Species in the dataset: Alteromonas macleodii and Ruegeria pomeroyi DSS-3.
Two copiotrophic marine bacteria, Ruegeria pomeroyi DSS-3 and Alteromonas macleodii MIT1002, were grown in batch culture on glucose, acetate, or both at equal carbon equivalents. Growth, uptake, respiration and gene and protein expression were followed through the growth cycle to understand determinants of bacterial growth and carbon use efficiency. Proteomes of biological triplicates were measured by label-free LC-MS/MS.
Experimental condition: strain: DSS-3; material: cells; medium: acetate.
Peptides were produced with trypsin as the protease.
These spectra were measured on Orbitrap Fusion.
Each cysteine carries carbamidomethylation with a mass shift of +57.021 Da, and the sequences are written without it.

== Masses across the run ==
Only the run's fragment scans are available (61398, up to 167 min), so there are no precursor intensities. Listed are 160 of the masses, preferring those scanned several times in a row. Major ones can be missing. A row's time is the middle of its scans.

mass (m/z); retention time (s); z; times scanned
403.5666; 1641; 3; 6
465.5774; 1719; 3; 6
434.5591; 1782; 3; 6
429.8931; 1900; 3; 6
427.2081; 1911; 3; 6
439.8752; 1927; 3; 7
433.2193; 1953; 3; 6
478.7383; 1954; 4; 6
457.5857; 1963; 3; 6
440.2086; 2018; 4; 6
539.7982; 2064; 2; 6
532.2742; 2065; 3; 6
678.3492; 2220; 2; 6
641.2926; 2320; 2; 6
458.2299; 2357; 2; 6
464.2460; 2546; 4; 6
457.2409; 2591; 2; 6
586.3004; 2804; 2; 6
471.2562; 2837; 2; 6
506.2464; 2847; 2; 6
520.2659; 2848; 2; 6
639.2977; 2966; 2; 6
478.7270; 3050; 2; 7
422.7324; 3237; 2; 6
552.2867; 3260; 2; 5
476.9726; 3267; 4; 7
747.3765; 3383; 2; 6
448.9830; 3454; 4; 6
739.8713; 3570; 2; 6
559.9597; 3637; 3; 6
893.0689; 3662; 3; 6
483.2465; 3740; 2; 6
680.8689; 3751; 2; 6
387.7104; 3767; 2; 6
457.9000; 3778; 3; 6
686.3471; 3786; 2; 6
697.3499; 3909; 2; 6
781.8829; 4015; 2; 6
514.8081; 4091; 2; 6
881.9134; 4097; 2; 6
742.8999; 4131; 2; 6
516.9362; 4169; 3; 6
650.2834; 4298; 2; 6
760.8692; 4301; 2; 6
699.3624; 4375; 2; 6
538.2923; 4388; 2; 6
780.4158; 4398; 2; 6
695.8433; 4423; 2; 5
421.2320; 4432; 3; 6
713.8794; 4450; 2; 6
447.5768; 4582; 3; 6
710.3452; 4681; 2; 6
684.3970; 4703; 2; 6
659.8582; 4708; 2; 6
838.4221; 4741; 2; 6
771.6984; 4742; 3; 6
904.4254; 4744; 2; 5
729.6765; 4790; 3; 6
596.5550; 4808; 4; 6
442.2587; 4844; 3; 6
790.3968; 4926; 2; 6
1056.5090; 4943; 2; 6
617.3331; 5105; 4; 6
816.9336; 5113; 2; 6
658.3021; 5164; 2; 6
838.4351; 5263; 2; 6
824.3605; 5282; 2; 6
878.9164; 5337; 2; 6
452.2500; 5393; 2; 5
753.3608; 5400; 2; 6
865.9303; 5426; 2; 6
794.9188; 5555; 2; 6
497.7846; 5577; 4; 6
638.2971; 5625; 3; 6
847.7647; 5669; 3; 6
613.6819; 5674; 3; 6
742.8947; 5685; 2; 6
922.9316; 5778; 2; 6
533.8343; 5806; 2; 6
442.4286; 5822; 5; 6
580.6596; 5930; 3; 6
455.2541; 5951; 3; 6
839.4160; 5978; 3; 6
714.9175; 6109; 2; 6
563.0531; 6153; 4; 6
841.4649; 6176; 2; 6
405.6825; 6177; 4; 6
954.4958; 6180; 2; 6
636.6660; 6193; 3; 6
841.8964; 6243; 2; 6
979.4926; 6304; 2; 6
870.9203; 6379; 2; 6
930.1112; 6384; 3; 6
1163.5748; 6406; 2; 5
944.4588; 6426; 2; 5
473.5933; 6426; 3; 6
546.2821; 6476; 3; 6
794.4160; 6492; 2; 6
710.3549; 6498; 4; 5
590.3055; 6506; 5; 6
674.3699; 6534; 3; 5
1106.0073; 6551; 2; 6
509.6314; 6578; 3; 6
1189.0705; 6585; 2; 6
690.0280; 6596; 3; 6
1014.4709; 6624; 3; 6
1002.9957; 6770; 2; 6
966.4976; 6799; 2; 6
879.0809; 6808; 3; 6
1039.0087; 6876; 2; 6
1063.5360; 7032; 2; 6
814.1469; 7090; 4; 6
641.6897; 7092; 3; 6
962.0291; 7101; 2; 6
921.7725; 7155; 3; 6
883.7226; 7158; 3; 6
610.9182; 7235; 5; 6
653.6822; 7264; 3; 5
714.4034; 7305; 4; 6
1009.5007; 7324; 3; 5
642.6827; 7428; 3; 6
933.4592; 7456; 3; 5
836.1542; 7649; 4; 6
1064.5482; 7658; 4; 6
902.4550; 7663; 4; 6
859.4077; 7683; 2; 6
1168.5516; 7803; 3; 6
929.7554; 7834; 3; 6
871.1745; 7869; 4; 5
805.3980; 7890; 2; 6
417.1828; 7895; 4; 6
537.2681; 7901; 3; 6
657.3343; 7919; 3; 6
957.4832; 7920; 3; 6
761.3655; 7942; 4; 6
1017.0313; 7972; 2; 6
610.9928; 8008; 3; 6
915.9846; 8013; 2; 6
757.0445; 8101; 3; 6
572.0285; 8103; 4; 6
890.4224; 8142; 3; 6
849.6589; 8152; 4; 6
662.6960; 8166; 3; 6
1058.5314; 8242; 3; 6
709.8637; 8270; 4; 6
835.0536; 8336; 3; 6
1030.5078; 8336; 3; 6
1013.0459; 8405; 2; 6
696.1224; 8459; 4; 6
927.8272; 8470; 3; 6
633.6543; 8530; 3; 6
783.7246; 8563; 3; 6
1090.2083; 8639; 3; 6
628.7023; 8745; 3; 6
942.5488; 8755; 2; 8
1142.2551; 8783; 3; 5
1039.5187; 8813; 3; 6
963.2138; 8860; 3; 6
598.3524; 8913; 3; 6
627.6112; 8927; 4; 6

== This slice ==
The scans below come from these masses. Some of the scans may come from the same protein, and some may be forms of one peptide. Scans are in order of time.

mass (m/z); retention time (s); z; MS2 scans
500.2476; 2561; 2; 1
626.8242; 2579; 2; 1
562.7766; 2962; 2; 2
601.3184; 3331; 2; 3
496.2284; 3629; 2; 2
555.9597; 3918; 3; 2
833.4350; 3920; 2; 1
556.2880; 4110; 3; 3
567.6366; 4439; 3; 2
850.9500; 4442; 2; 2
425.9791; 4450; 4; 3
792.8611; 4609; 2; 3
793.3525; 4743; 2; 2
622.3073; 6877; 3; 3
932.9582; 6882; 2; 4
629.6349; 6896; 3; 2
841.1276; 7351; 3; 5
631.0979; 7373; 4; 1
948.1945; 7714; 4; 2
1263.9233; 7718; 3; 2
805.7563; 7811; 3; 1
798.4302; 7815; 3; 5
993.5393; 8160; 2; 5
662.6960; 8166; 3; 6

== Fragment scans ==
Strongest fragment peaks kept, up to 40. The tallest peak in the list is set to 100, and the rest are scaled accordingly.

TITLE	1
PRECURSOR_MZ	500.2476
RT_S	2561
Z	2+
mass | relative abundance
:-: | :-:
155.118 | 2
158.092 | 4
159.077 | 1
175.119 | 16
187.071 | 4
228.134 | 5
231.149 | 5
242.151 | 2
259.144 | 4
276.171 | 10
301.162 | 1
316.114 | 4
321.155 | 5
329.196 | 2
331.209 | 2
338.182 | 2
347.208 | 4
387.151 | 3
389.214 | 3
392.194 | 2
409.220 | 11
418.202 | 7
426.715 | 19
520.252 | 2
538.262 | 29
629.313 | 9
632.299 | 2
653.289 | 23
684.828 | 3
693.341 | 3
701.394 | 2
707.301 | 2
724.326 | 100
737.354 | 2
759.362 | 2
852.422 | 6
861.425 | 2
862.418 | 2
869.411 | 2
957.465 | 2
Interpreted peaks: 724.326 = y6, 538.262 = y4, 653.289 = y5, 426.715 = y7 2+, 175.119 = y1, 409.220 = y3, 276.171 = b2, 418.202 = y7-NH3 2+, 852.422 = y7, 321.155 = y2-NH3, 316.114 = internal ADE, 187.071 = internal AD, 347.208 = b3, 259.144 = b2-NH3, 158.092 = y1-NH3, 387.151 = internal ADEA, 338.182 = y2, 329.196 = b3-H2O, 392.194 = y3-NH3, 520.252 = y4-H2O, 707.301 = y6-NH3, 159.077 = internal AD-CO
Candidate sequences:
1) FKADEAYR	firm, 99%
Source protein: Pyruvate carboxylase (pyc, Q5LU87)

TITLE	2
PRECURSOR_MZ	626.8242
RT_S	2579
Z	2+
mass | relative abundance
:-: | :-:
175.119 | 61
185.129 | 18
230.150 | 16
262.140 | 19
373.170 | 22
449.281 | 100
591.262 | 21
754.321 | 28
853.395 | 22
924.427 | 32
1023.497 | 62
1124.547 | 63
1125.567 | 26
Interpreted peaks: 1124.547 = y10, 1023.497 = y9, 924.427 = y8, 754.321 = y6, 853.395 = y7, 373.170 = y3-H2O, 591.262 = y5, 262.140 = y2, 230.150 = b2
Candidate sequences:
1) KTVAVYAEEDK	firm, 99%
Source protein: Pyruvate carboxylase (pyc, Q5LU87)

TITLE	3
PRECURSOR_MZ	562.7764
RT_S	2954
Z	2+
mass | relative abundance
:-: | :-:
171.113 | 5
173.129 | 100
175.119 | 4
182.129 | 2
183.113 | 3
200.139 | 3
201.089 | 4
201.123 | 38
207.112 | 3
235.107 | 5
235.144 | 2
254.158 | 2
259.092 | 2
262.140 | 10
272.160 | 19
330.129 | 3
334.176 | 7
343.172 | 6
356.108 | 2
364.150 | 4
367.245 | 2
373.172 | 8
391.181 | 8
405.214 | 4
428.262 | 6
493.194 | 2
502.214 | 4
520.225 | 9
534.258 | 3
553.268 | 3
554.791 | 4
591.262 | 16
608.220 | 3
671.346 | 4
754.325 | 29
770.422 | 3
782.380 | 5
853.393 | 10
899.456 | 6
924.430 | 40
Relative to scan 2, this peptide measures about 128.10 Da lighter. The peaks in common include scan 2's y2, y5, y6, y7 and y8.
Interpreted peaks: 173.129 = a2, 924.430 = y8, 201.123 = b2, 754.325 = y6, 272.160 = b3, 591.262 = y5, 262.140 = y2, 853.393 = y7, 520.225 = y4, 373.172 = y3-H2O, 391.181 = y3, 334.176 = internal AVY, 171.113 = internal VA, 235.107 = internal YA, 364.150 = internal YAE, 405.214 = internal AVYA, 502.214 = y4-H2O, 201.089 = internal AE, 207.112 = internal YA-CO, 183.113 = b2-H2O, 330.129 = internal AEE, 259.092 = internal EE, 493.194 = internal YAEE
Candidate sequences:
1) TVAVYAEEDK	firm, 99%
Source protein: Pyruvate carboxylase (pyc, Q5LU87)

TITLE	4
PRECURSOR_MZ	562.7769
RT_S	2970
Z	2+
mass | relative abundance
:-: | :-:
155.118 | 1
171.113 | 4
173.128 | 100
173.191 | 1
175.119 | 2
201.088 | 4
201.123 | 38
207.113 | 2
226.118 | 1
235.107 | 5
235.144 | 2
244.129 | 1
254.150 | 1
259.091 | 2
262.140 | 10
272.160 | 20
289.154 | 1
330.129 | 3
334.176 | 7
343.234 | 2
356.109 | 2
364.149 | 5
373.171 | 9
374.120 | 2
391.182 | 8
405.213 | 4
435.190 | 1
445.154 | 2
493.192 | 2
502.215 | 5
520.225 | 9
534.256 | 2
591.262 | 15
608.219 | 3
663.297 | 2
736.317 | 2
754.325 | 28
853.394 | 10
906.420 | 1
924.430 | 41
The same precursor as scan 3 and at about the same time. Shared peaks include scan 3's b3, y2, y3, y4, y5, y6, y7 and y8.
Interpreted peaks: 173.128 = a2, 924.430 = y8, 201.123 = b2, 754.325 = y6, 272.160 = b3, 591.262 = y5, 853.394 = y7, 262.140 = y2, 373.171 = y3-H2O, 520.225 = y4, 391.182 = y3, 334.176 = internal AVY, 364.149 = internal YAE, 502.215 = y4-H2O, 235.107 = internal YA, 171.113 = internal VA, 201.088 = internal AE, 405.213 = internal AVYA, 330.129 = internal AEE, 207.113 = internal YA-CO, 493.192 = internal YAEE, 445.154 = internal AEED, 259.091 = internal EE, 356.109 = internal EED-H2O, 736.317 = y6-H2O, 374.120 = internal EED, 254.150 = b3-H2O, 244.129 = y2-H2O, 906.420 = y8-H2O
Candidate sequences:
1) TVAVYAEEDK	firm, 99%
Source protein: Pyruvate carboxylase (pyc, Q5LU87)

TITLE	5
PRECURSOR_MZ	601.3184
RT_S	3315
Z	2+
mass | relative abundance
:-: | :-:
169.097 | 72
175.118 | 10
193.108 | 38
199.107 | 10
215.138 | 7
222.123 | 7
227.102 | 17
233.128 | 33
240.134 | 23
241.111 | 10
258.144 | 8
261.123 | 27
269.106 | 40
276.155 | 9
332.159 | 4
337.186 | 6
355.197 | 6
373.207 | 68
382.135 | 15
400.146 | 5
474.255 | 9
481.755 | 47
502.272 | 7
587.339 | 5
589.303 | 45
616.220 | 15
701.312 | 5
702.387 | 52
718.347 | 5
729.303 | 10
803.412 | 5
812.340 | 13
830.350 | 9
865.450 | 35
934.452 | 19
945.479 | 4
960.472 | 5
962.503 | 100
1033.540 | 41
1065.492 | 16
Interpreted peaks: 962.503 = y8, 169.097 = b2, 702.387 = y6, 481.755 = y8 2+, 589.303 = y5, 1033.540 = y9, 865.450 = y7, 233.128 = internal PY-CO, 261.123 = internal PY, 240.134 = b3, 175.118 = y1, 222.123 = b3-H2O, 502.272 = y4, 337.186 = b4, 332.159 = internal APY, 945.479 = y8-NH3
Candidate sequences:
1) APAPYLSQAQR	firm, 99%
Source protein: Pyruvate carboxylase (pyc, Q5LU87)
Probably co-isolated: HMMTDLTPEK (2+), giving 269.106 = b2, 276.155 = y2, 373.207 = y3, 400.146 = b3, 474.255 = y4, 587.339 = y5, 616.220 = b5, 729.303 = b6, 803.412 = y7, 830.350 = b7, 934.452 = y8, 1065.492 = y9

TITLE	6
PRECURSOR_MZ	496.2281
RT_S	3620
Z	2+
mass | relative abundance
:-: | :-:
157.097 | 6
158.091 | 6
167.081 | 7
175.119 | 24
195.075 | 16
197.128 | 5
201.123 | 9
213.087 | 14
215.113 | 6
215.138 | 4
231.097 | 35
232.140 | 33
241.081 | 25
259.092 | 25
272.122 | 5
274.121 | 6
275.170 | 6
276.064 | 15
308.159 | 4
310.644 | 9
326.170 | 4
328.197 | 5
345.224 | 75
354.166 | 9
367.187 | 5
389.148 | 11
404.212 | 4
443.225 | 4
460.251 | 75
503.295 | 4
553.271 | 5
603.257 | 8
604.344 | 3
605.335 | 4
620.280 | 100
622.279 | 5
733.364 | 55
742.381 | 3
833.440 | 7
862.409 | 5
Interpreted peaks: 620.280 = y5, 460.251 = y4, 345.224 = y3, 733.364 = y6, 231.097 = a2, 232.140 = y2, 259.092 = b2, 241.081 = b2-H2O, 175.119 = y1, 276.064 = internal CD, 389.148 = internal LCD, 354.166 = b3-H2O, 310.644 = y5 2+, 603.257 = y5-NH3, 215.113 = y2-NH3, 158.091 = y1-NH3, 274.121 = internal LC, 367.187 = y6 2+, 328.197 = y3-NH3, 862.409 = y7, 443.225 = y4-NH3
Candidate sequences:
1) EELCDLGR	firm, 99%
Source protein: Pyruvate carboxylase (pyc, Q5LU87)

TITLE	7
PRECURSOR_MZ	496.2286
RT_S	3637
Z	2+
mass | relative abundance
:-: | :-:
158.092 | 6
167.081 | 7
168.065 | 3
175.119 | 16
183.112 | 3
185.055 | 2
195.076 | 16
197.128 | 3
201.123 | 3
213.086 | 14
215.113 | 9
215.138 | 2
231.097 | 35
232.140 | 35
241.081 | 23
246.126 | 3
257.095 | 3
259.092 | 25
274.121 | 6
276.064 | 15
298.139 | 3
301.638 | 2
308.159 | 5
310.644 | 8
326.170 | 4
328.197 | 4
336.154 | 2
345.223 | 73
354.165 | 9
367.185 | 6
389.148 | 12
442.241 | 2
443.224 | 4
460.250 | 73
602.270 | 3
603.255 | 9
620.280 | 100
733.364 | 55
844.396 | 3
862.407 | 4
The same precursor as scan 6 and at about the same time. The peaks in common include scan 6's y2, y3, y4, y5, y5 2+, y6, y6 2+ and y7.
Interpreted peaks: 620.280 = y5, 345.223 = y3, 460.250 = y4, 733.364 = y6, 232.140 = y2, 231.097 = a2, 259.092 = b2, 241.081 = b2-H2O, 175.119 = y1, 276.064 = internal CD, 389.148 = internal LCD, 354.165 = b3-H2O, 603.255 = y5-NH3, 215.113 = y2-NH3, 310.644 = y5 2+, 367.185 = y6 2+, 158.092 = y1-NH3, 274.121 = internal LC, 328.197 = y3-NH3, 862.407 = y7, 443.224 = y4-NH3, 602.270 = y5-H2O, 246.126 = internal LC-CO, 844.396 = y7-H2O, 301.638 = y5-H2O 2+, 442.241 = y4-H2O
Candidate sequences:
1) EELCDLGR	firm, 99%
Source protein: Pyruvate carboxylase (pyc, Q5LU87)

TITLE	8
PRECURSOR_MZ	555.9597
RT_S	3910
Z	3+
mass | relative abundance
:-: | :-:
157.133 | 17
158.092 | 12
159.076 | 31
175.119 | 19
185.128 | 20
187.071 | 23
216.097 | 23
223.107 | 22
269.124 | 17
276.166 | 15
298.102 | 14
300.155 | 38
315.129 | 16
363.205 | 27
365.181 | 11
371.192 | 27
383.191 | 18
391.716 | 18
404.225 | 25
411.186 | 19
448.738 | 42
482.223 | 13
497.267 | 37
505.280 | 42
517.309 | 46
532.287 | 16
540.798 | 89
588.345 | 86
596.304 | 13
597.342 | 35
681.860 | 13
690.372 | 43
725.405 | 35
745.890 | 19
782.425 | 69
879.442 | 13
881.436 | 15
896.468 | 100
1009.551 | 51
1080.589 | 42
Interpreted peaks: 896.468 = y8, 540.798 = y10 2+, 588.345 = y5, 782.425 = y7, 1009.551 = y9, 517.309 = y4, 690.372 = y13 2+, 1080.589 = y10, 505.280 = y9 2+, 448.738 = y8 2+, 300.155 = internal GEI, 597.342 = y11 2+, 725.405 = y6, 159.076 = b2, 363.205 = y6 2+, 371.192 = internal GEIA, 404.225 = y3, 187.071 = internal GE, 216.097 = internal SQ, 185.128 = internal IA, 745.890 = y14-NH3 2+, 175.119 = y1, 391.716 = y7 2+, 157.133 = internal IA-CO, 269.124 = b3-H2O, 315.129 = internal QGE, 532.287 = y10-NH3 2+, 276.166 = y2, 879.442 = y8-NH3, 681.860 = y13-NH3 2+, 158.092 = y1-NH3
Candidate sequences:
1) ASQGEIALNGHALQTR	firm, 99%
Source protein: Pyruvate carboxylase (pyc, Q5LU87)

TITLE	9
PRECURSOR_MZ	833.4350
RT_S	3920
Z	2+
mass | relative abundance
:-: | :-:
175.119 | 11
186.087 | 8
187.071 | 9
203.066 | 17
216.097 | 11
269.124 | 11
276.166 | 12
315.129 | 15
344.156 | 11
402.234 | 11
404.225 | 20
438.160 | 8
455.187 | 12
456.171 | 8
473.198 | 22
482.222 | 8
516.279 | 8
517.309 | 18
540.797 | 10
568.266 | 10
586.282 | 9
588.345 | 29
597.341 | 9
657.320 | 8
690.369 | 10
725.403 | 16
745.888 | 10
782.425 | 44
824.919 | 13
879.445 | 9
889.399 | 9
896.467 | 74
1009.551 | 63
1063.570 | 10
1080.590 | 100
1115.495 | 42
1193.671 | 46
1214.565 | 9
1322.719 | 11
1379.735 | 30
The same neutral mass as scan 8, in a different charge state and at about the same time. Shared peaks include that scan's y6, y7, y8, y9, y10, y10 2+, y11 2+ and y13 2+.
Interpreted peaks: 1080.590 = y10, 896.467 = y8, 1009.551 = y9, 1193.671 = y11, 782.425 = y7, 1379.735 = y13, 588.345 = y5, 473.198 = b5, 404.225 = y3, 517.309 = y4, 725.403 = y6, 315.129 = internal QGE, 824.919 = precursor-NH3 2+, 455.187 = b5-H2O, 276.166 = y2, 175.119 = y1, 216.097 = internal SQ, 1322.719 = y12, 269.124 = b3-H2O, 344.156 = b4, 690.369 = y13 2+, 745.888 = y14-NH3 2+, 540.797 = y10 2+, 1063.570 = y10-NH3, 568.266 = b6-H2O, 586.282 = b6, 597.341 = y11 2+, 187.071 = internal GE, 879.445 = y8-NH3, 186.087 = internal QG, 657.320 = b7, 456.171 = b5-NH3
Candidate sequences:
1) ASQGEIALNGHALQTR	firm, 99%
Source protein: Pyruvate carboxylase (pyc, Q5LU87)
Probably co-isolated: SDSGEGGEDPAHFVPESNGDNPSAK (3+), giving 203.066 = b2, 402.234 = y4, 516.279 = y5, 889.399 = y9, 1115.495 = y11, 1214.565 = y12

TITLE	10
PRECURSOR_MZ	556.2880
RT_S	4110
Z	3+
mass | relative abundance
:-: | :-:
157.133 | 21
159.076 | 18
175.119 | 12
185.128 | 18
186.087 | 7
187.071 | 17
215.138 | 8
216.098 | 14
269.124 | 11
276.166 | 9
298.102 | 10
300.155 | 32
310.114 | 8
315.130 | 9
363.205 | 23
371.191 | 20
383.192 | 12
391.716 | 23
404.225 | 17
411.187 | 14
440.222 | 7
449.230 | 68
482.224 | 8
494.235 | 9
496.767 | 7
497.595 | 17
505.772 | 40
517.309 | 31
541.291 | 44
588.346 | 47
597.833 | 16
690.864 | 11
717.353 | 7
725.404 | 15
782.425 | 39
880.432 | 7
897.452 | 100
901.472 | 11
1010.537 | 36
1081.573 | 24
Compared with scan 8, this peptide measures about 0.98 Da heavier. The peaks in common include that scan's y2, y3, y4, y5, y6, y6 2+, y7 and y7 2+. Moved by the same mass, divided by the ion's charge: that scan's y8 to 897.452, y8 2+ to 449.230, y9 to 1010.537, y9 2+ to 505.772, y10 to 1081.573.
Interpreted peaks: 897.452 = y8, 449.230 = y8 2+, 588.346 = y5, 541.291 = y10 2+, 505.772 = y9 2+, 782.425 = y7, 1010.537 = y9, 300.155 = internal GEI, 517.309 = y4, 1081.573 = y10, 363.205 = y6 2+, 391.716 = y7 2+, 157.133 = internal IA-CO, 371.191 = internal GEIA, 159.076 = b2, 185.128 = internal IA, 187.071 = internal GE, 404.225 = y3, 597.833 = y11 2+, 725.404 = y6, 216.098 = internal SQ, 175.119 = y1, 269.124 = b3-H2O, 690.864 = y13 2+, 276.166 = y2, 315.130 = internal QGE, 310.114 = internal N[Deamidated]GH, 880.432 = y8-NH3, 496.767 = y9-H2O 2+, 186.087 = internal QG, 440.222 = y8-H2O 2+
Candidate sequences:
1) ASQGEIALN[Deamidated]GHALQTR	firm, 99%
Source protein: Pyruvate carboxylase (pyc, Q5LU87)

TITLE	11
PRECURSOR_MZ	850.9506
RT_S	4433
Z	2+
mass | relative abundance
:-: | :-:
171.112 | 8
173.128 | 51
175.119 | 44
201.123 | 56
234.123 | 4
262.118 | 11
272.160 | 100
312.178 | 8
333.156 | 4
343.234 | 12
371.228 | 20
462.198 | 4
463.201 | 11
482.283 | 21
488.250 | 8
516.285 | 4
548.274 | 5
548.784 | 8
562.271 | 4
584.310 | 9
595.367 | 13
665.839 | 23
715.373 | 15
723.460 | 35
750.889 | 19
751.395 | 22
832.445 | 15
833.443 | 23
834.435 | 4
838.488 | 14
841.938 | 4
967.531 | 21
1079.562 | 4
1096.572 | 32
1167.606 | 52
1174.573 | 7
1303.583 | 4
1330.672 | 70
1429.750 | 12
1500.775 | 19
Compared with scan 4, this peptide measures about 576.35 Da heavier. The peaks in common include scan 4's b2 and b3. Moved by the same mass: scan 4's y2 to 838.488 (y7 here), y3 to 967.531 (y8 here), y4 to 1096.572 (y9 here), y5 to 1167.606 (y10 here), y6 to 1330.672 (y11 here).
Interpreted peaks: 272.160 = b3, 1330.672 = y11, 201.123 = b2, 1167.606 = y10, 173.128 = a2, 175.119 = y1, 723.460 = y6, 1096.572 = y9, 665.839 = y11 2+, 751.395 = y13 2+ isotope, 967.531 = y8, 482.283 = y4, 371.228 = b4, 750.889 = y13 2+, 1500.775 = y13, 715.373 = y12 2+, 838.488 = y7, 595.367 = y5, 1429.750 = y12, 343.234 = a4, 584.310 = y10 2+, 171.112 = internal VA, 548.784 = y9 2+, 312.178 = y2, 841.938 = precursor-H2O 2+, 516.285 = b5-H2O
Candidate sequences:
1) TVAVYAEEDKLGLHR	firm, 99%
Source protein: Pyruvate carboxylase (pyc, Q5LU87)

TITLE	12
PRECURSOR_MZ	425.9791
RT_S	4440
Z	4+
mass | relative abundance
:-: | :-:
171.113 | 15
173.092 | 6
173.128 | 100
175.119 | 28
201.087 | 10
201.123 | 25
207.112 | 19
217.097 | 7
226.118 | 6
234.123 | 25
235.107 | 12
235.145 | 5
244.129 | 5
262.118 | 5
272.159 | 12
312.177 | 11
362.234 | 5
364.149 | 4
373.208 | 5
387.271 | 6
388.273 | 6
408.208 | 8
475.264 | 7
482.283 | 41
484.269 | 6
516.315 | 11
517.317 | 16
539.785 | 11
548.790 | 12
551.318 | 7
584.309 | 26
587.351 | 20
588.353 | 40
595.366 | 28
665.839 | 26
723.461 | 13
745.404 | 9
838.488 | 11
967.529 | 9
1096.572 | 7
The same neutral mass as scan 11, in a different charge state and at about the same time. Shared peaks include scan 11's y5, y6, y7, y8, y9, y9 2+, y10 2+ and y11 2+.
Interpreted peaks: 173.128 = a2, 482.283 = y4, 175.119 = y1, 595.366 = y5, 584.309 = y10 2+, 665.839 = y11 2+, 201.123 = b2, 207.112 = internal YA-CO, 171.113 = internal VA, 723.461 = y6, 235.107 = internal YA, 272.159 = b3, 548.790 = y9 2+, 312.177 = y2, 539.785 = y9-H2O 2+, 838.488 = y7, 201.087 = internal AE, 967.529 = y8, 475.264 = y8-H2O 2+, 1096.572 = y9, 484.269 = y8 2+, 173.092 = internal AE-CO, 244.129 = internal DK, 362.234 = y6 2+, 364.149 = internal YAE
Candidate sequences:
1) TVAVYAEEDKLGLHR	firm, 99%
Source protein: Pyruvate carboxylase (pyc, Q5LU87)

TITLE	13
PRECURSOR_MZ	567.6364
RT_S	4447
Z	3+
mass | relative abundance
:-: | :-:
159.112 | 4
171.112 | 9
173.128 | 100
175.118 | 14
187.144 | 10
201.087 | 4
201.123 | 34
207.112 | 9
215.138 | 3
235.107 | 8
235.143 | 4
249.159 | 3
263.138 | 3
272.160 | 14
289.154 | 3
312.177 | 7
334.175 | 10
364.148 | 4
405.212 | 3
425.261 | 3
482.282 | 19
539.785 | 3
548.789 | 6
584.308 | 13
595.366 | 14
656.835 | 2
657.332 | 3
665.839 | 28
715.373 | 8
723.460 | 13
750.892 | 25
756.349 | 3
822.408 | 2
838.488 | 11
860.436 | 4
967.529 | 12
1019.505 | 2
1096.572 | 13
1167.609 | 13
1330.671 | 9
The same neutral mass as scan 12, at another charge and at about the same time. Recurring here: scan 12's y5, y6, y7, y8, y9, y9 2+, y10 2+ and y11 2+.
Interpreted peaks: 173.128 = a2, 201.123 = b2, 665.839 = y11 2+, 750.892 = y13 2+, 482.282 = y4, 272.160 = b3, 175.118 = y1, 595.366 = y5, 584.308 = y10 2+, 1096.572 = y9, 1167.609 = y10, 723.460 = y6, 967.529 = y8, 838.488 = y7, 334.175 = internal AVY, 207.112 = internal YA-CO, 1330.671 = y11, 171.112 = internal VA, 235.107 = internal YA, 715.373 = y12 2+, 312.177 = y2, 548.789 = y9 2+, 364.148 = internal YAE, 201.087 = internal AE, 235.143 = internal VY-CO, 405.212 = internal AVYA, 263.138 = internal VY, 425.261 = y3, 657.332 = y11-NH3 2+, 539.785 = y9-H2O 2+, 656.835 = y11-H2O 2+
Candidate sequences:
1) TVAVYAEEDKLGLHR	firm, 99%
Source protein: Pyruvate carboxylase (pyc, Q5LU87)

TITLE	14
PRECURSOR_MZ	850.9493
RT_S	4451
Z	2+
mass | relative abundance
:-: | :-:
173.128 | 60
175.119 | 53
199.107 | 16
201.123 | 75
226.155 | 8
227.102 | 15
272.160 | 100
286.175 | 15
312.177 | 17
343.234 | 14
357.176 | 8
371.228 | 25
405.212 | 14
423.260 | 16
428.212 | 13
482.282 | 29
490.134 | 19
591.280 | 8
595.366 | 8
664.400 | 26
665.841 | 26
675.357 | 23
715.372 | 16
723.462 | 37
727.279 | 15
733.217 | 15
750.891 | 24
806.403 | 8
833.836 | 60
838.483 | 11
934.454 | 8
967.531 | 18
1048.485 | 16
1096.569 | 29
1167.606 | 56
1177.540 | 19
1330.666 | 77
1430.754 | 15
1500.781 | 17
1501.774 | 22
Same precursor as scan 11 and at about the same time. Shared peaks include scan 11's y8, y9, y10, y11, y11 2+, y12 2+, y13 and y13 2+.
Interpreted peaks: 272.160 = b3, 1330.666 = y11, 201.123 = b2, 173.128 = a2, 1167.606 = y10, 175.119 = y1, 723.462 = y6, 482.282 = y4, 1096.569 = y9, 665.841 = y11 2+, 371.228 = b4, 750.891 = y13 2+, 1501.774 = y13 isotope, 967.531 = y8, 312.177 = y2, 1500.781 = y13, 715.372 = y12 2+, 343.234 = a4, 405.212 = internal AVYA, 838.483 = y7, 595.366 = y5
Candidate sequences:
1) TVAVYAEEDKLGLHR	firm, 99%
Source protein: Pyruvate carboxylase (pyc, Q5LU87)

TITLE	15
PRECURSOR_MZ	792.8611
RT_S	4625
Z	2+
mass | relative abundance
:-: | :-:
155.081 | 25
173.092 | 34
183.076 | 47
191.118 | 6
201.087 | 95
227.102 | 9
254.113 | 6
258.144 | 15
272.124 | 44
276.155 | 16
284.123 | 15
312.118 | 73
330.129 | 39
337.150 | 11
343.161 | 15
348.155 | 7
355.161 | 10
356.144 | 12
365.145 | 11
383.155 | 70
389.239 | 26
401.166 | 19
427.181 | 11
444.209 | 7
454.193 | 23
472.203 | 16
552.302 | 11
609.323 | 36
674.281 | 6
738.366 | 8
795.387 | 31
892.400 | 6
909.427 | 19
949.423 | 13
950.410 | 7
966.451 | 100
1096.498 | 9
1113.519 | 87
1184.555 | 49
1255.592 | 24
Interpreted peaks: 966.451 = y9, 201.087 = b2, 1113.519 = y10, 312.118 = b3-H2O, 383.155 = b4-H2O, 1184.555 = y11, 183.076 = b2-H2O, 272.124 = internal AEA, 330.129 = b3, 609.323 = y5, 173.092 = a2, 795.387 = y7, 389.239 = y3, 1255.592 = y12, 454.193 = b5-H2O, 909.427 = y8, 401.166 = b4, 276.155 = y2, 472.203 = b5, 343.161 = internal AEAA, 258.144 = y2-H2O, 949.423 = y9-NH3, 552.302 = y4, 1096.498 = y10-NH3, 738.366 = y6, 444.209 = a5, 254.113 = internal AEA-H2O, 892.400 = y8-NH3
Candidate sequences:
1) EAEAAFGNGEGYLEK	firm, 99%
Source protein: Pyruvate carboxylase (pyc, Q5LU87)

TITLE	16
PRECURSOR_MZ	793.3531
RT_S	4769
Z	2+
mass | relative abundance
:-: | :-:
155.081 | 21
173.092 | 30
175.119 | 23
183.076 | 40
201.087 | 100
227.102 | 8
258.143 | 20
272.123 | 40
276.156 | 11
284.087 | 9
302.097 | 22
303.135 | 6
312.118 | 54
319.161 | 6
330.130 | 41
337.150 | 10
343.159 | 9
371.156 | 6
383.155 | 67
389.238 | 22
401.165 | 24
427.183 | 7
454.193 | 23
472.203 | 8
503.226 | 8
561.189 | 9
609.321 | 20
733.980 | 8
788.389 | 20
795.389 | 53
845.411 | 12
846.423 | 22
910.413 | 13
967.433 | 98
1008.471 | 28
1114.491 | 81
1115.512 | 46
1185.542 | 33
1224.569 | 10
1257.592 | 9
Against scan 15, this peptide measures about 0.98 Da heavier. Shared peaks include scan 15's b2, b3, b4, b5, y2, y3, y5 and y7. Moved by the same mass: scan 15's y8 to 910.413, y9 to 967.433, y10 to 1114.491, y11 to 1185.542.
Interpreted peaks: 201.087 = b2, 967.433 = y9, 1114.491 = y10, 383.155 = b4-H2O, 312.118 = b3-H2O, 795.389 = y7, 330.130 = b3, 272.123 = internal AEA, 183.076 = b2-H2O, 1185.542 = y11, 173.092 = a2, 401.165 = b4, 454.193 = b5-H2O, 302.097 = internal N[Deamidated]GE, 389.238 = y3, 609.321 = y5, 258.143 = y2-H2O, 910.413 = y8, 276.156 = y2, 343.159 = internal AEAA, 284.087 = internal N[Deamidated]GE-H2O, 472.203 = b5
Candidate sequences:
1) EAEAAFGN[Deamidated]GEGYLEK	firm, 99%
Source protein: Pyruvate carboxylase (pyc, Q5LU87)

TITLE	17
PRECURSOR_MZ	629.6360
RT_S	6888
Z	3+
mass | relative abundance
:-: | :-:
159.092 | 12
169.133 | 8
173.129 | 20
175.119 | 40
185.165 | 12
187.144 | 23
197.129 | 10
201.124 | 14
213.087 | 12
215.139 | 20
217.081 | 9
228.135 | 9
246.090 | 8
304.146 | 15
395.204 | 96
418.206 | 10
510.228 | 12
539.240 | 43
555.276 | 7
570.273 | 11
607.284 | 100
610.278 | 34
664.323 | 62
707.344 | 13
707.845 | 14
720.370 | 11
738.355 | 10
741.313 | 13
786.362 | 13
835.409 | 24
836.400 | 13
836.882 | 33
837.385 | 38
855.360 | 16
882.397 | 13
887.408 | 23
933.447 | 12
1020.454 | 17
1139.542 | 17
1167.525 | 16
Interpreted peaks: 607.284 = y5, 395.204 = y3, 175.119 = y1, 837.385 = y14 2+ isotope, 836.882 = y14 2+, 887.408 = y15 2+, 187.144 = a2, 215.139 = b2, 1020.454 = b9, 1139.542 = a10, 1167.525 = b10, 304.146 = y5 2+, 786.362 = y13 2+, 213.087 = internal PD, 510.228 = y4, 720.370 = y6, 197.129 = b2-H2O, 228.135 = internal LN
Candidate sequences:
1) ITTEDPLNNFIPDYGR and a sodium ion in place of a proton (+21.982 Da), position not fixed by the fragments	good, 90%
Source protein: Pyruvate carboxylase (pyc, Q5LU87)

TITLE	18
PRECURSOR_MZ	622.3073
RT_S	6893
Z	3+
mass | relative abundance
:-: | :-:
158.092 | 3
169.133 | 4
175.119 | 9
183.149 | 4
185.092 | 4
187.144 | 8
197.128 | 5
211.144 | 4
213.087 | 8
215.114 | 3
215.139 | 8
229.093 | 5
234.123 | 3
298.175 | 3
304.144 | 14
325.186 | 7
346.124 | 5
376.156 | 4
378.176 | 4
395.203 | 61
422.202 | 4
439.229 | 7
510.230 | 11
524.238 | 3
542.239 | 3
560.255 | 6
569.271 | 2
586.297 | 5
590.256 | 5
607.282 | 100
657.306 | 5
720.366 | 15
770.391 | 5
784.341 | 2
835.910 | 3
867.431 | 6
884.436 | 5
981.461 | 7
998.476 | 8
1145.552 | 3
Against scan 17, this peptide measures about 21.99 Da lighter. Shared peaks include that scan's b2, y1, y3, y4, y5, y5 2+ and y6. Moved by the same mass: scan 17's b9 to 998.476, b10 to 1145.552.
Interpreted peaks: 607.282 = y5, 395.203 = y3, 720.366 = y6, 304.144 = y5 2+, 510.230 = y4, 175.119 = y1, 998.476 = b9, 213.087 = internal DP, 187.144 = a2, 215.139 = b2, 439.229 = internal PLNN, 325.186 = internal PLN, 560.255 = b5, 867.431 = y7, 586.297 = internal PLNNF, 229.093 = internal NN, 346.124 = internal TED, 657.306 = b6, 884.436 = b8, 770.391 = b7, 197.128 = b2-H2O, 590.256 = y5-NH3, 378.176 = y3-NH3, 183.149 = internal PL-CO, 185.092 = internal DP-CO, 211.144 = internal PL, 158.092 = y1-NH3, 1145.552 = b10, 298.175 = b3-H2O, 215.114 = y2-NH3, 542.239 = b5-H2O
Candidate sequences:
1) ITTEDPLNNFIPDYGR	firm, 99%
Source protein: Pyruvate carboxylase (pyc, Q5LU87)

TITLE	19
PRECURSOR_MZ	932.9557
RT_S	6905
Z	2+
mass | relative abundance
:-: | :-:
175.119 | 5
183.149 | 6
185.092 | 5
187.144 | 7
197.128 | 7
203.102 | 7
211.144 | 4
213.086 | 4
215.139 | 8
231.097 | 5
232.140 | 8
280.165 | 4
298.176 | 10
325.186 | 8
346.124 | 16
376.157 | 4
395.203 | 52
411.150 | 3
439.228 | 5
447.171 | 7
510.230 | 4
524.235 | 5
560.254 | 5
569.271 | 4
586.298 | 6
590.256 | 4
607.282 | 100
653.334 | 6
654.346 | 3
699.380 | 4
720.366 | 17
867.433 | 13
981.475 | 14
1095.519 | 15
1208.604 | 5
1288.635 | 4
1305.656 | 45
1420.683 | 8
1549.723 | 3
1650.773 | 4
The same neutral mass as scan 18, at another charge and at about the same time. The peaks in common include that scan's b2, b5, y1, y3, y4, y5, y6 and y7.
Interpreted peaks: 607.282 = y5, 395.203 = y3, 1305.656 = y11, 720.366 = y6, 346.124 = internal TED, 1095.519 = y9, 981.475 = y8, 867.433 = y7, 298.176 = b3-H2O, 232.140 = y2, 1420.683 = y12, 215.139 = b2, 325.186 = internal PLN, 447.171 = internal TTED, 187.144 = a2, 197.128 = b2-H2O, 203.102 = internal TT, 586.298 = internal PLNNF, 183.149 = internal PL-CO, 653.334 = y11 2+, 231.097 = internal TE, 560.254 = b5, 175.119 = y1, 439.228 = internal PLNN, 1208.604 = y10, 185.092 = internal DP-CO, 1650.773 = y14, 590.256 = y5-NH3, 211.144 = internal PL, 213.086 = internal DP, 510.230 = y4, 1288.635 = y11-NH3, 699.380 = internal PLNNFI, 1549.723 = y13
Candidate sequences:
1) ITTEDPLNNFIPDYGR	firm, 99%
Source protein: Pyruvate carboxylase (pyc, Q5LU87)

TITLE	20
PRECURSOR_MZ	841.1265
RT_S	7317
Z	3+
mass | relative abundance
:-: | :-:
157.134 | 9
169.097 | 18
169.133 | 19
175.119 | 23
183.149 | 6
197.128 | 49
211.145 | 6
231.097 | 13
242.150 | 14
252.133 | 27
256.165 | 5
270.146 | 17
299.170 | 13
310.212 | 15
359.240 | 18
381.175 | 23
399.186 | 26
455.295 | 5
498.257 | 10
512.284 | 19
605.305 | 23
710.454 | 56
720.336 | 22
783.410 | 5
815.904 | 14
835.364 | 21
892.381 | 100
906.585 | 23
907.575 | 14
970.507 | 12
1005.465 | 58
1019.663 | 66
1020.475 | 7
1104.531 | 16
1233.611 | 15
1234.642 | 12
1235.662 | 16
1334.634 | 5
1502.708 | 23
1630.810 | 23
Interpreted peaks: 892.381 = y8, 1019.663 = b11, 1005.465 = y9, 710.454 = b8, 197.128 = internal VP, 252.133 = internal PAT-H2O, 399.186 = internal PATE, 175.119 = y1, 906.585 = b10, 605.305 = y5, 1502.708 = y14, 720.336 = y6, 835.364 = y7, 169.133 = internal VP-CO, 359.240 = y3, 169.097 = internal PA, 270.146 = internal PAT, 1104.531 = y10, 310.212 = internal PVI, 299.170 = internal AAGV, 231.097 = internal TE, 498.257 = internal PATEV, 211.145 = b2-NH3, 256.165 = internal AIA, 1334.634 = y12
Candidate sequences:
1) KVAIAAGVPVIPATEVLGDDMDAIR	firm, 99%
Source protein: Pyruvate carboxylase (pyc, Q5LU87)

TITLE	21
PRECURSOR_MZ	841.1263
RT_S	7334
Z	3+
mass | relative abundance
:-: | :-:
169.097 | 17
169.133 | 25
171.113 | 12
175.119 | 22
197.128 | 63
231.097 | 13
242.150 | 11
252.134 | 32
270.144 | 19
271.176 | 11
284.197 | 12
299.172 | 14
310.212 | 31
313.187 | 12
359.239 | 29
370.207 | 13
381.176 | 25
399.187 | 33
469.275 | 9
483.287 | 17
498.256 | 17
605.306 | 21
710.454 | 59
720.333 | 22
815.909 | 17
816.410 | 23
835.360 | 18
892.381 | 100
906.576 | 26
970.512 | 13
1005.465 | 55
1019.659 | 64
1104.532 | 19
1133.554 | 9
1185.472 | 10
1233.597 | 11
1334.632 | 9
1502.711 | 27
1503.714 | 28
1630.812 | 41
Same precursor as scan 20 and at about the same time. The peaks in common include scan 20's y5, y6, y7, y8, y9, y10, y12 and y14.
Interpreted peaks: 892.381 = y8, 1019.659 = b11, 197.128 = internal VP, 710.454 = b8, 1005.465 = y9, 399.187 = internal PATE, 252.134 = internal PAT-H2O, 310.212 = internal PVI, 359.239 = y3, 1503.714 = y14 isotope, 1502.711 = y14, 906.576 = b10, 169.133 = internal VP-CO, 175.119 = y1, 720.333 = y6, 605.306 = y5, 1104.532 = y10, 270.144 = internal PAT, 835.360 = y7, 169.097 = internal PA, 498.256 = internal PATEV, 299.172 = internal AAGV, 231.097 = internal TE, 284.197 = internal VAI, 313.187 = internal IAAG, 171.113 = internal VA, 271.176 = y2-NH3, 1334.632 = y12
Candidate sequences:
1) KVAIAAGVPVIPATEVLGDDMDAIR	firm, 99%
Source protein: Pyruvate carboxylase (pyc, Q5LU87)

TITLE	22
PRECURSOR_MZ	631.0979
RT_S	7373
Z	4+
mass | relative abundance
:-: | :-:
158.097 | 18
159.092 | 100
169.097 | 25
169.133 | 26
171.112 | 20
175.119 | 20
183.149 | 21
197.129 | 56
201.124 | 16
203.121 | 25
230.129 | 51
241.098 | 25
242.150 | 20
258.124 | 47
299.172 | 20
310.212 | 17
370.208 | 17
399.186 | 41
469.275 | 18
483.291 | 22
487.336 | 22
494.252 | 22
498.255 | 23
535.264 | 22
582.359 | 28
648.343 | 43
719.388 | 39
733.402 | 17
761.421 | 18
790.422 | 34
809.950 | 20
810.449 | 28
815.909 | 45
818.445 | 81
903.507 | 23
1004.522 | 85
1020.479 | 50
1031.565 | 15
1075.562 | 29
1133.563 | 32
Interpreted peaks: 1020.479 = y9, 815.909 = y15 2+, 399.186 = internal PATE, 1133.563 = y10, 1075.562 = y21-NH3 2+, 582.359 = b7, 498.255 = internal PATEV, 487.336 = y4, 483.291 = b6, 171.112 = b2, 299.172 = internal AAGV, 310.212 = internal PVI, 733.402 = y6
Candidate sequences:
1) VAIAAGVPVIPATEVLGDDMDAIRK	good, 90%
Source protein: Pyruvate carboxylase (pyc, Q5LU87)
Probably co-isolated: MVFDQQLQLAALQMTR (3+), giving 175.119 = y1, 535.264 = y4, 719.388 = y6, 790.422 = y7, 903.507 = y8, 1031.565 = y9

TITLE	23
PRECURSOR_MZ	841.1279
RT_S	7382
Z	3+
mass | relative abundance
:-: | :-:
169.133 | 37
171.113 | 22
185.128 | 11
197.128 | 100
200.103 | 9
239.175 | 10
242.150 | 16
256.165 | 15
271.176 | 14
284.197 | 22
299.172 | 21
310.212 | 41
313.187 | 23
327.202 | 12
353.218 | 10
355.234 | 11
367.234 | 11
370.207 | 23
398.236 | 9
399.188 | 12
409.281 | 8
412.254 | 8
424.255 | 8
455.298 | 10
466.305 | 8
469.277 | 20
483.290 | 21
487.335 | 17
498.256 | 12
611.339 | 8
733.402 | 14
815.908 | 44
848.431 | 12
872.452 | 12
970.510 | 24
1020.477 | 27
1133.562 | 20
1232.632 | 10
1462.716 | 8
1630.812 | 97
Same neutral mass as scan 22, in a different charge state and at about the same time. The peaks in common include scan 22's b2, b6, y4, y6, y9, y10 and y15 2+.
Interpreted peaks: 197.128 = internal VP, 1630.812 = y15, 815.908 = y15 2+, 310.212 = internal PVI, 169.133 = internal VP-CO, 1020.477 = y9, 970.510 = y18 2+, 313.187 = internal IAAG, 171.113 = b2, 284.197 = b3, 483.290 = b6, 299.172 = internal AAGV, 1133.562 = y10, 487.335 = y4, 256.165 = internal AIA, 733.402 = y6, 848.431 = y7, 327.202 = internal AIAA, 399.188 = internal PATE, 498.256 = internal PATEV, 872.452 = y16 2+, 355.234 = b4, 185.128 = internal AI, 455.298 = a6, 1232.632 = y11, 353.218 = internal GVPV, 200.103 = internal AAG, 409.281 = internal VPVI, 1462.716 = y13, 611.339 = internal PATEVL
Candidate sequences:
1) VAIAAGVPVIPATEVLGDDMDAIRK	firm, 99%
Source protein: Pyruvate carboxylase (pyc, Q5LU87)

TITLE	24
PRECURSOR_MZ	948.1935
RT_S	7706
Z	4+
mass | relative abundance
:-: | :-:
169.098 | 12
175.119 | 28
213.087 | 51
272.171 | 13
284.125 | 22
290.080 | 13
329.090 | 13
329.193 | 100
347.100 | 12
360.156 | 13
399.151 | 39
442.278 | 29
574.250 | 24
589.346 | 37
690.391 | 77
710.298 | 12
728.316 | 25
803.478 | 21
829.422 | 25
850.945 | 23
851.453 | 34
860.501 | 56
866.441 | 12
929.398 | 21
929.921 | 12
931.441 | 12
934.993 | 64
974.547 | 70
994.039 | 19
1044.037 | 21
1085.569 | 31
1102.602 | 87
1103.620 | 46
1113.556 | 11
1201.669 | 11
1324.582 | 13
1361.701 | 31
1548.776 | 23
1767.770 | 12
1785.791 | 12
Interpreted peaks: 329.193 = y3, 1102.602 = y10, 690.391 = y6, 974.547 = y9, 860.501 = y8, 213.087 = internal PD, 589.346 = y5, 1361.701 = y12, 1085.569 = y10-NH3, 442.278 = y4, 175.119 = y1, 574.250 = internal PDFVD, 803.478 = y7, 329.090 = b3-H2O, 272.171 = y2, 290.080 = b2, 360.156 = internal PDF, 1767.770 = b17-NH3, 347.100 = b3, 1201.669 = y11
Candidate sequences:
1) ECGADAIHPGYGLLSENPDFVDACVQNGITFIGPR	good, 90%
Source protein: Pyruvate carboxylase (pyc, Q5LU87)

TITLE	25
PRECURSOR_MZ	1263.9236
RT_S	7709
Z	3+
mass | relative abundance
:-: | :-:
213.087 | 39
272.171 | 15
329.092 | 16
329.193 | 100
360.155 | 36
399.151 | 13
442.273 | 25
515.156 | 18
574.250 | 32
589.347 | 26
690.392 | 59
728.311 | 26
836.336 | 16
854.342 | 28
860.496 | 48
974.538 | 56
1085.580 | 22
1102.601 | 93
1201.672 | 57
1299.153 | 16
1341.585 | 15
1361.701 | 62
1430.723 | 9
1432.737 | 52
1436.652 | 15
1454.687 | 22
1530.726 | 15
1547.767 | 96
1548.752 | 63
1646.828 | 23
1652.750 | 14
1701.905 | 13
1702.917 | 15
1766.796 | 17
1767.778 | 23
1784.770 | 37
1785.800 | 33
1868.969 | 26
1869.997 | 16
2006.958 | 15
The same neutral mass as scan 24, in a different charge state and at about the same time. The peaks in common include that scan's y4, y5, y6, y8, y9, y10, y11 and y12.
Interpreted peaks: 329.193 = y3, 1547.767 = y14, 1102.601 = y10, 1361.701 = y12, 690.392 = y6, 1201.672 = y11, 974.538 = y9, 1432.737 = y13, 860.496 = y8, 213.087 = internal PD, 1784.770 = b17, 360.155 = internal PDF, 574.250 = internal PDFVD, 854.342 = b8, 589.347 = y5, 442.273 = y4, 1767.778 = b17-NH3, 1646.828 = y15, 1085.580 = y10-NH3, 1454.687 = b14, 515.156 = b5-H2O, 1766.796 = b17-H2O, 836.336 = b8-H2O, 329.092 = b3-H2O, 272.171 = y2, 1436.652 = b14-H2O, 1341.585 = b13, 1530.726 = y14-NH3, 1652.750 = b16-H2O
Candidate sequences:
1) ECGADAIHPGYGLLSENPDFVDACVQNGITFIGPR	firm, 99%
Source protein: Pyruvate carboxylase (pyc, Q5LU87)

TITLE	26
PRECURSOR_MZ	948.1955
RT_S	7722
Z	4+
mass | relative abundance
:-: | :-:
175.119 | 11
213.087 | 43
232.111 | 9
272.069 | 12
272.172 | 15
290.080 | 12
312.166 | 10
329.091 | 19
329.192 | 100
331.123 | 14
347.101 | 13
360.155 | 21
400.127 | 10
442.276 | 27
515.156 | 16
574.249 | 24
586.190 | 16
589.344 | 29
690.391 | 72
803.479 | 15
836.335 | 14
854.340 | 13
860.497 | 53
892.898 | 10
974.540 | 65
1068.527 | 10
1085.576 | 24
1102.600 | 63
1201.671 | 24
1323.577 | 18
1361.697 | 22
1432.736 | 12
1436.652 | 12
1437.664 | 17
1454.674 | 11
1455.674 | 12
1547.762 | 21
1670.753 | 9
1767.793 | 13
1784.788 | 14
The same neutral mass as scan 25, at another charge and at about the same time. The peaks in common include scan 25's y6, y8, y9, y10, y11, y12, y13 and y14.
Interpreted peaks: 329.192 = y3, 690.391 = y6, 974.540 = y9, 1102.600 = y10, 860.497 = y8, 213.087 = internal PD, 589.344 = y5, 442.276 = y4, 574.249 = internal PDFVD, 1201.671 = y11, 1085.576 = y10-NH3, 1361.697 = y12, 360.155 = internal PDF, 1547.762 = y14, 329.091 = b3-H2O, 1323.577 = b13-H2O, 1437.664 = b14-H2O isotope, 515.156 = b5-H2O, 586.190 = b6-H2O, 272.172 = y2, 803.479 = y7, 331.123 = internal SEN, 1784.788 = b17, 836.335 = b8-H2O, 347.101 = b3, 854.340 = b8, 272.069 = b2-H2O, 1455.674 = b14 isotope, 1432.736 = y13, 290.080 = b2, 1436.652 = b14-H2O, 1454.674 = b14, 175.119 = y1, 892.898 = b17 2+, 400.127 = b4-H2O, 312.166 = y3-NH3, 1670.753 = b16
Candidate sequences:
1) ECGADAIHPGYGLLSENPDFVDACVQNGITFIGPR	firm, 99%
Source protein: Pyruvate carboxylase (pyc, Q5LU87)

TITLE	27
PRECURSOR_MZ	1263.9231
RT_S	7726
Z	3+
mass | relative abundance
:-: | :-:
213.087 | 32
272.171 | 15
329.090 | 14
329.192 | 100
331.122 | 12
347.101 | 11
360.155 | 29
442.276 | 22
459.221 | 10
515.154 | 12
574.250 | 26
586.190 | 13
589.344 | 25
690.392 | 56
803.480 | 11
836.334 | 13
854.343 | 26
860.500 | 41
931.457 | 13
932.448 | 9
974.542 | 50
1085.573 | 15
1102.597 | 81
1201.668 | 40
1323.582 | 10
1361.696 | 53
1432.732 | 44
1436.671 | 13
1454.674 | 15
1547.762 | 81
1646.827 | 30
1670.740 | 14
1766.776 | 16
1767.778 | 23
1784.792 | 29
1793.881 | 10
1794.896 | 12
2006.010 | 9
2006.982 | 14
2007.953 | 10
Same precursor as scan 25 and at about the same time. Recurring here: scan 25's y8, y9, y10, y11, y12, y13, y14 and y15.
Interpreted peaks: 329.192 = y3, 1547.762 = y14, 1102.597 = y10, 690.392 = y6, 1361.696 = y12, 974.542 = y9, 1432.732 = y13, 860.500 = y8, 1201.668 = y11, 213.087 = internal PD, 1646.827 = y15, 1784.792 = b17, 360.155 = internal PDF, 854.343 = b8, 574.250 = internal PDFVD, 589.344 = y5, 1767.778 = b17-H2O isotope, 442.276 = y4, 1766.776 = b17-H2O, 272.171 = y2, 1454.674 = b14, 1085.573 = y10-NH3, 1670.740 = b16, 329.090 = b3-H2O, 836.334 = b8-H2O, 1436.671 = b14-H2O, 586.190 = b6-H2O, 1794.896 = y16 isotope, 331.122 = internal SEN, 515.154 = b5-H2O, 803.480 = y7, 347.101 = b3, 459.221 = internal PDFV, 1323.582 = b13-H2O, 1793.881 = y16
Candidate sequences:
1) ECGADAIHPGYGLLSENPDFVDACVQNGITFIGPR	firm, 99%
Source protein: Pyruvate carboxylase (pyc, Q5LU87)

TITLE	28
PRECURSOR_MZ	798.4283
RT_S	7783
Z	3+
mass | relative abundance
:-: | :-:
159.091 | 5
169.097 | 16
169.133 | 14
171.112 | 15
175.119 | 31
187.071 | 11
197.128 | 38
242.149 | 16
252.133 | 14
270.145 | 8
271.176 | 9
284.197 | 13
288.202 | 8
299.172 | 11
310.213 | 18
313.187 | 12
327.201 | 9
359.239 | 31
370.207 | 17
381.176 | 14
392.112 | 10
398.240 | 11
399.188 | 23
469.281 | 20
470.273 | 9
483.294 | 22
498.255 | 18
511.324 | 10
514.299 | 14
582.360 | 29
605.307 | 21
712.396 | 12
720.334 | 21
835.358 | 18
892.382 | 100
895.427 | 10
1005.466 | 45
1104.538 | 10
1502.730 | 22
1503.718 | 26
Compared with scan 21, the neutral mass is about 128.09 Da lighter. Recurring here: that scan's y1, y3, y5, y6, y7, y8, y9 and y10. Moved by the same mass: scan 21's b8 to 582.360 (b7 here).
Interpreted peaks: 892.382 = y8, 1005.466 = y9, 197.128 = internal VP, 175.119 = y1, 359.239 = y3, 582.360 = b7, 399.188 = internal PATE, 483.294 = b6, 605.307 = y5, 720.334 = y6, 498.255 = internal PATEV, 310.213 = internal PVI, 835.358 = y7, 169.097 = internal PA, 171.112 = b2, 252.133 = internal PAT-H2O, 169.133 = internal VP-CO, 284.197 = b3, 313.187 = internal IAAG, 299.172 = internal AAGV, 187.071 = internal DA, 1104.538 = y10, 327.201 = internal AIAA, 271.176 = y2-NH3, 288.202 = y2, 270.145 = internal PAT
Candidate sequences:
1) VAIAAGVPVIPATEVLGDDMDAIR	firm, 99%
Source protein: Pyruvate carboxylase (pyc, Q5LU87)

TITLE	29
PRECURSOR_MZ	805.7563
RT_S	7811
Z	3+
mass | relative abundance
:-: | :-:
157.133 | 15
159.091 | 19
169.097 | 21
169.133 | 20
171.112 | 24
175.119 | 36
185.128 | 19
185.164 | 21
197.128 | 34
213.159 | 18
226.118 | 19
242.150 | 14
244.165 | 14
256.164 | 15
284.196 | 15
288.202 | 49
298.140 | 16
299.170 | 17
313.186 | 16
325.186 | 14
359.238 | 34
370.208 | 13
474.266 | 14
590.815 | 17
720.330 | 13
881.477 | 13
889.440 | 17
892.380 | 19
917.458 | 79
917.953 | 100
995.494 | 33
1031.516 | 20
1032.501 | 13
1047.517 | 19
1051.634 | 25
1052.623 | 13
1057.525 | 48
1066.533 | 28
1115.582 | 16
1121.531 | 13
Interpreted peaks: 917.953 = y17 2+ isotope, 917.458 = y17 2+, 288.202 = y2, 1057.525 = y21-H2O 2+, 175.119 = y1, 197.128 = internal VP, 359.238 = y3, 995.494 = y19 2+, 1066.533 = y21 2+, 171.112 = b2, 185.164 = internal VI-CO, 169.097 = internal PA, 169.133 = internal VP-CO, 892.380 = y8, 185.128 = internal AI, 213.159 = internal VI, 299.170 = internal AAGV, 313.186 = internal IAAG, 256.164 = internal AIA, 157.133 = internal AI-CO, 284.196 = b3, 325.186 = internal AGVP, 474.266 = y4, 720.330 = y6
Candidate sequences:
1) VAIAAGVPVIPATEVLGDDMDAIR and a sodium ion in place of a proton (+21.982 Da), position not fixed by the fragments	tentative, 40%
2) other	tentative, 60%
Source protein: Pyruvate carboxylase (pyc, Q5LU87), if the peptide is right

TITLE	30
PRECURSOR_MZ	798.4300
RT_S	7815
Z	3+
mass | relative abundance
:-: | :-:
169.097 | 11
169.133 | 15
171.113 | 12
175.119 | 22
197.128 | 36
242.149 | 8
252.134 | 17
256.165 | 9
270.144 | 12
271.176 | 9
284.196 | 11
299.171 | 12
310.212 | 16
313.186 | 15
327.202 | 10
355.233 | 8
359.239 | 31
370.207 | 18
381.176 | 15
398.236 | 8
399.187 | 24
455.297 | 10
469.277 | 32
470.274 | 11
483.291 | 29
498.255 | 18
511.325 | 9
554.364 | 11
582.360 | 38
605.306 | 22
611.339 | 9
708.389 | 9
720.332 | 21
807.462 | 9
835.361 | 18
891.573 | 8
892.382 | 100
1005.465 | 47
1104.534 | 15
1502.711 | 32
Same precursor as scan 28. The peaks in common include that scan's y1, y3, y5, y6, y7, y8, y9 and y10.
Interpreted peaks: 892.382 = y8, 1005.465 = y9, 582.360 = b7, 197.128 = internal VP, 1502.711 = y14, 359.239 = y3, 483.291 = b6, 399.187 = internal PATE, 175.119 = y1, 605.306 = y5, 720.332 = y6, 498.255 = internal PATEV, 835.361 = y7, 252.134 = internal PAT-H2O, 310.212 = internal PVI, 169.133 = internal VP-CO, 313.186 = internal IAAG, 1104.534 = y10, 270.144 = internal PAT, 299.171 = internal AAGV, 171.113 = b2, 554.364 = a7, 284.196 = b3, 169.097 = internal PA, 455.297 = a6, 327.202 = internal AIAA, 256.165 = internal AIA, 271.176 = y2-NH3, 611.339 = internal PATEVL, 355.233 = b4, 891.573 = b10
Candidate sequences:
1) VAIAAGVPVIPATEVLGDDMDAIR	firm, 99%
Source protein: Pyruvate carboxylase (pyc, Q5LU87)

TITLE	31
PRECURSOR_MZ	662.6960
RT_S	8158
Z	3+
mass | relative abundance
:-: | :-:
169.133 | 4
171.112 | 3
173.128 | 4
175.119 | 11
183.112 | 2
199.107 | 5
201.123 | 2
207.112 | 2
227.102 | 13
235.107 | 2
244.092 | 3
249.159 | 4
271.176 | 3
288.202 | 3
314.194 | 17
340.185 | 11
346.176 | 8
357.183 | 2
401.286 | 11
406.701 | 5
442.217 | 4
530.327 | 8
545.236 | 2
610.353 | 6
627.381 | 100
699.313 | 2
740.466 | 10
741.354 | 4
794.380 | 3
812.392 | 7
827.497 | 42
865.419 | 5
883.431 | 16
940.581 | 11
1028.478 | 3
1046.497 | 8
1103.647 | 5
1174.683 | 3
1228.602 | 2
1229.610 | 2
Interpreted peaks: 627.381 = y5, 827.497 = y7, 314.194 = y5 2+, 883.431 = b10, 227.102 = internal PE, 175.119 = y1, 401.286 = y3, 940.581 = y8, 340.185 = internal IPE, 740.466 = y6, 530.327 = y4, 1046.497 = b11, 812.392 = b9, 610.353 = y5-NH3, 1103.647 = y9, 865.419 = b10-H2O, 199.107 = internal PE-CO, 741.354 = b8, 173.128 = internal LS-CO, 794.380 = b9-H2O, 1174.683 = y10, 244.092 = internal GEG, 271.176 = y2-NH3, 171.112 = b2, 288.202 = y2, 1028.478 = b11-H2O, 1229.610 = b13-H2O isotope, 1228.602 = b13-H2O, 207.112 = internal AY-CO, 201.123 = internal LS, 183.112 = internal LS-H2O, 235.107 = internal AY, 545.236 = b6
Candidate sequences:
1) IGEGMGPVAAYLSIPEIIR	firm, 99%
Source protein: Pyruvate carboxylase (pyc, Q5LU87)

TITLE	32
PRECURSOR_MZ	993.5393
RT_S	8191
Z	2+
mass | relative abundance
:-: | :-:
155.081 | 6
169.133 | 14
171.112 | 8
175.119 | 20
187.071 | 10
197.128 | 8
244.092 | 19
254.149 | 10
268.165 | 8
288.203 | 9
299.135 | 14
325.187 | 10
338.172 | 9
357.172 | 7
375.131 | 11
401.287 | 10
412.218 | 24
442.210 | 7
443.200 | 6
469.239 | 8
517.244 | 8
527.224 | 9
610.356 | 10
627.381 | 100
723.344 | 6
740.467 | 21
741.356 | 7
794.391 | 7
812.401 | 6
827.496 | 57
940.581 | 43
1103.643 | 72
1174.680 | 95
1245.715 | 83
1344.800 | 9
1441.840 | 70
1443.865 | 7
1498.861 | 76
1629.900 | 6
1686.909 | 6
Same neutral mass as scan 31, at another charge. Recurring here: scan 31's y2, y3, y5, y6, y7, y8, y9 and y10.
Interpreted peaks: 627.381 = y5, 1174.680 = y10, 1245.715 = y11, 1498.861 = y14, 1103.643 = y9, 1441.840 = y13, 827.496 = y7, 940.581 = y8, 740.467 = y6, 175.119 = y1, 244.092 = internal GEG, 169.133 = internal PV-CO, 375.131 = internal GEGM, 187.071 = internal GE, 254.149 = internal GPV, 401.287 = y3, 325.187 = internal GPVA, 610.356 = y5-NH3, 288.203 = y2, 527.224 = b6-H2O, 171.112 = b2, 197.128 = internal PV, 268.165 = internal PVA, 794.391 = b9-H2O, 741.356 = b8, 357.172 = b4, 812.401 = b9, 155.081 = internal GP, 1629.900 = y15, 1686.909 = y16, 723.344 = b8-H2O
Candidate sequences:
1) IGEGMGPVAAYLSIPEIIR	firm, 99%
Source protein: Pyruvate carboxylase (pyc, Q5LU87)

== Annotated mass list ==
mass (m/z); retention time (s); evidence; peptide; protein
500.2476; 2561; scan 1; FKADEAYR; pyc
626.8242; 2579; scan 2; KTVAVYAEEDK; pyc
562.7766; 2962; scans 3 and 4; TVAVYAEEDK; pyc
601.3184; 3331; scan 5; APAPYLSQAQR; pyc
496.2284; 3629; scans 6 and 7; EELCDLGR; pyc
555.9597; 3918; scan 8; ASQGEIALNGHALQTR; pyc
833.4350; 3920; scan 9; ASQGEIALNGHALQTR; pyc
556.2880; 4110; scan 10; ASQGEIALN[Deamidated]GHALQTR; pyc
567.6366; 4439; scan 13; TVAVYAEEDKLGLHR; pyc
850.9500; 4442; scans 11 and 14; TVAVYAEEDKLGLHR; pyc
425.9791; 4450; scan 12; TVAVYAEEDKLGLHR; pyc
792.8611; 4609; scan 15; EAEAAFGNGEGYLEK; pyc
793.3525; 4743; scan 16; EAEAAFGN[Deamidated]GEGYLEK; pyc
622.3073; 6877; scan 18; ITTEDPLNNFIPDYGR; pyc
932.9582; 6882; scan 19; ITTEDPLNNFIPDYGR; pyc
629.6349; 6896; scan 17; ITTEDPLNNFIPDYGR plus a sodium ion in place of a proton (+21.982 Da), site not determined; pyc
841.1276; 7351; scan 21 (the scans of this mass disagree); KVAIAAGVPVIPATEVLGDDMDAIR; pyc
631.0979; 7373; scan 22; VAIAAGVPVIPATEVLGDDMDAIRK; pyc
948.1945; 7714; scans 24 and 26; ECGADAIHPGYGLLSENPDFVDACVQNGITFIGPR; pyc
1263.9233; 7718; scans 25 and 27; ECGADAIHPGYGLLSENPDFVDACVQNGITFIGPR; pyc
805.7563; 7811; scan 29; VAIAAGVPVIPATEVLGDDMDAIR plus a sodium ion in place of a proton (+21.982 Da), site not determined (only a guess); pyc, if the peptide is right
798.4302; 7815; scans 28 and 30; VAIAAGVPVIPATEVLGDDMDAIR; pyc
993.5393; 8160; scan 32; IGEGMGPVAAYLSIPEIIR; pyc
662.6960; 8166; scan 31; IGEGMGPVAAYLSIPEIIR; pyc

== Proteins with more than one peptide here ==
- Scans 1, 2, 3, 4, 5, 6, 7, 8, 9, 10, 11, 12, 13, 14, 15, 16, 17, 18, 19, 20, 21, 22, 23, 24, 25, 26, 27, 28, 30, 31 and 32: 14 peptides of Pyruvate carboxylase (pyc, Q5LU87). These scans cover residues 29-71, 75-109, 124-149, 190-204, 245-263 and 332-363 of its 1145 residues. Scan 29 may belong here too.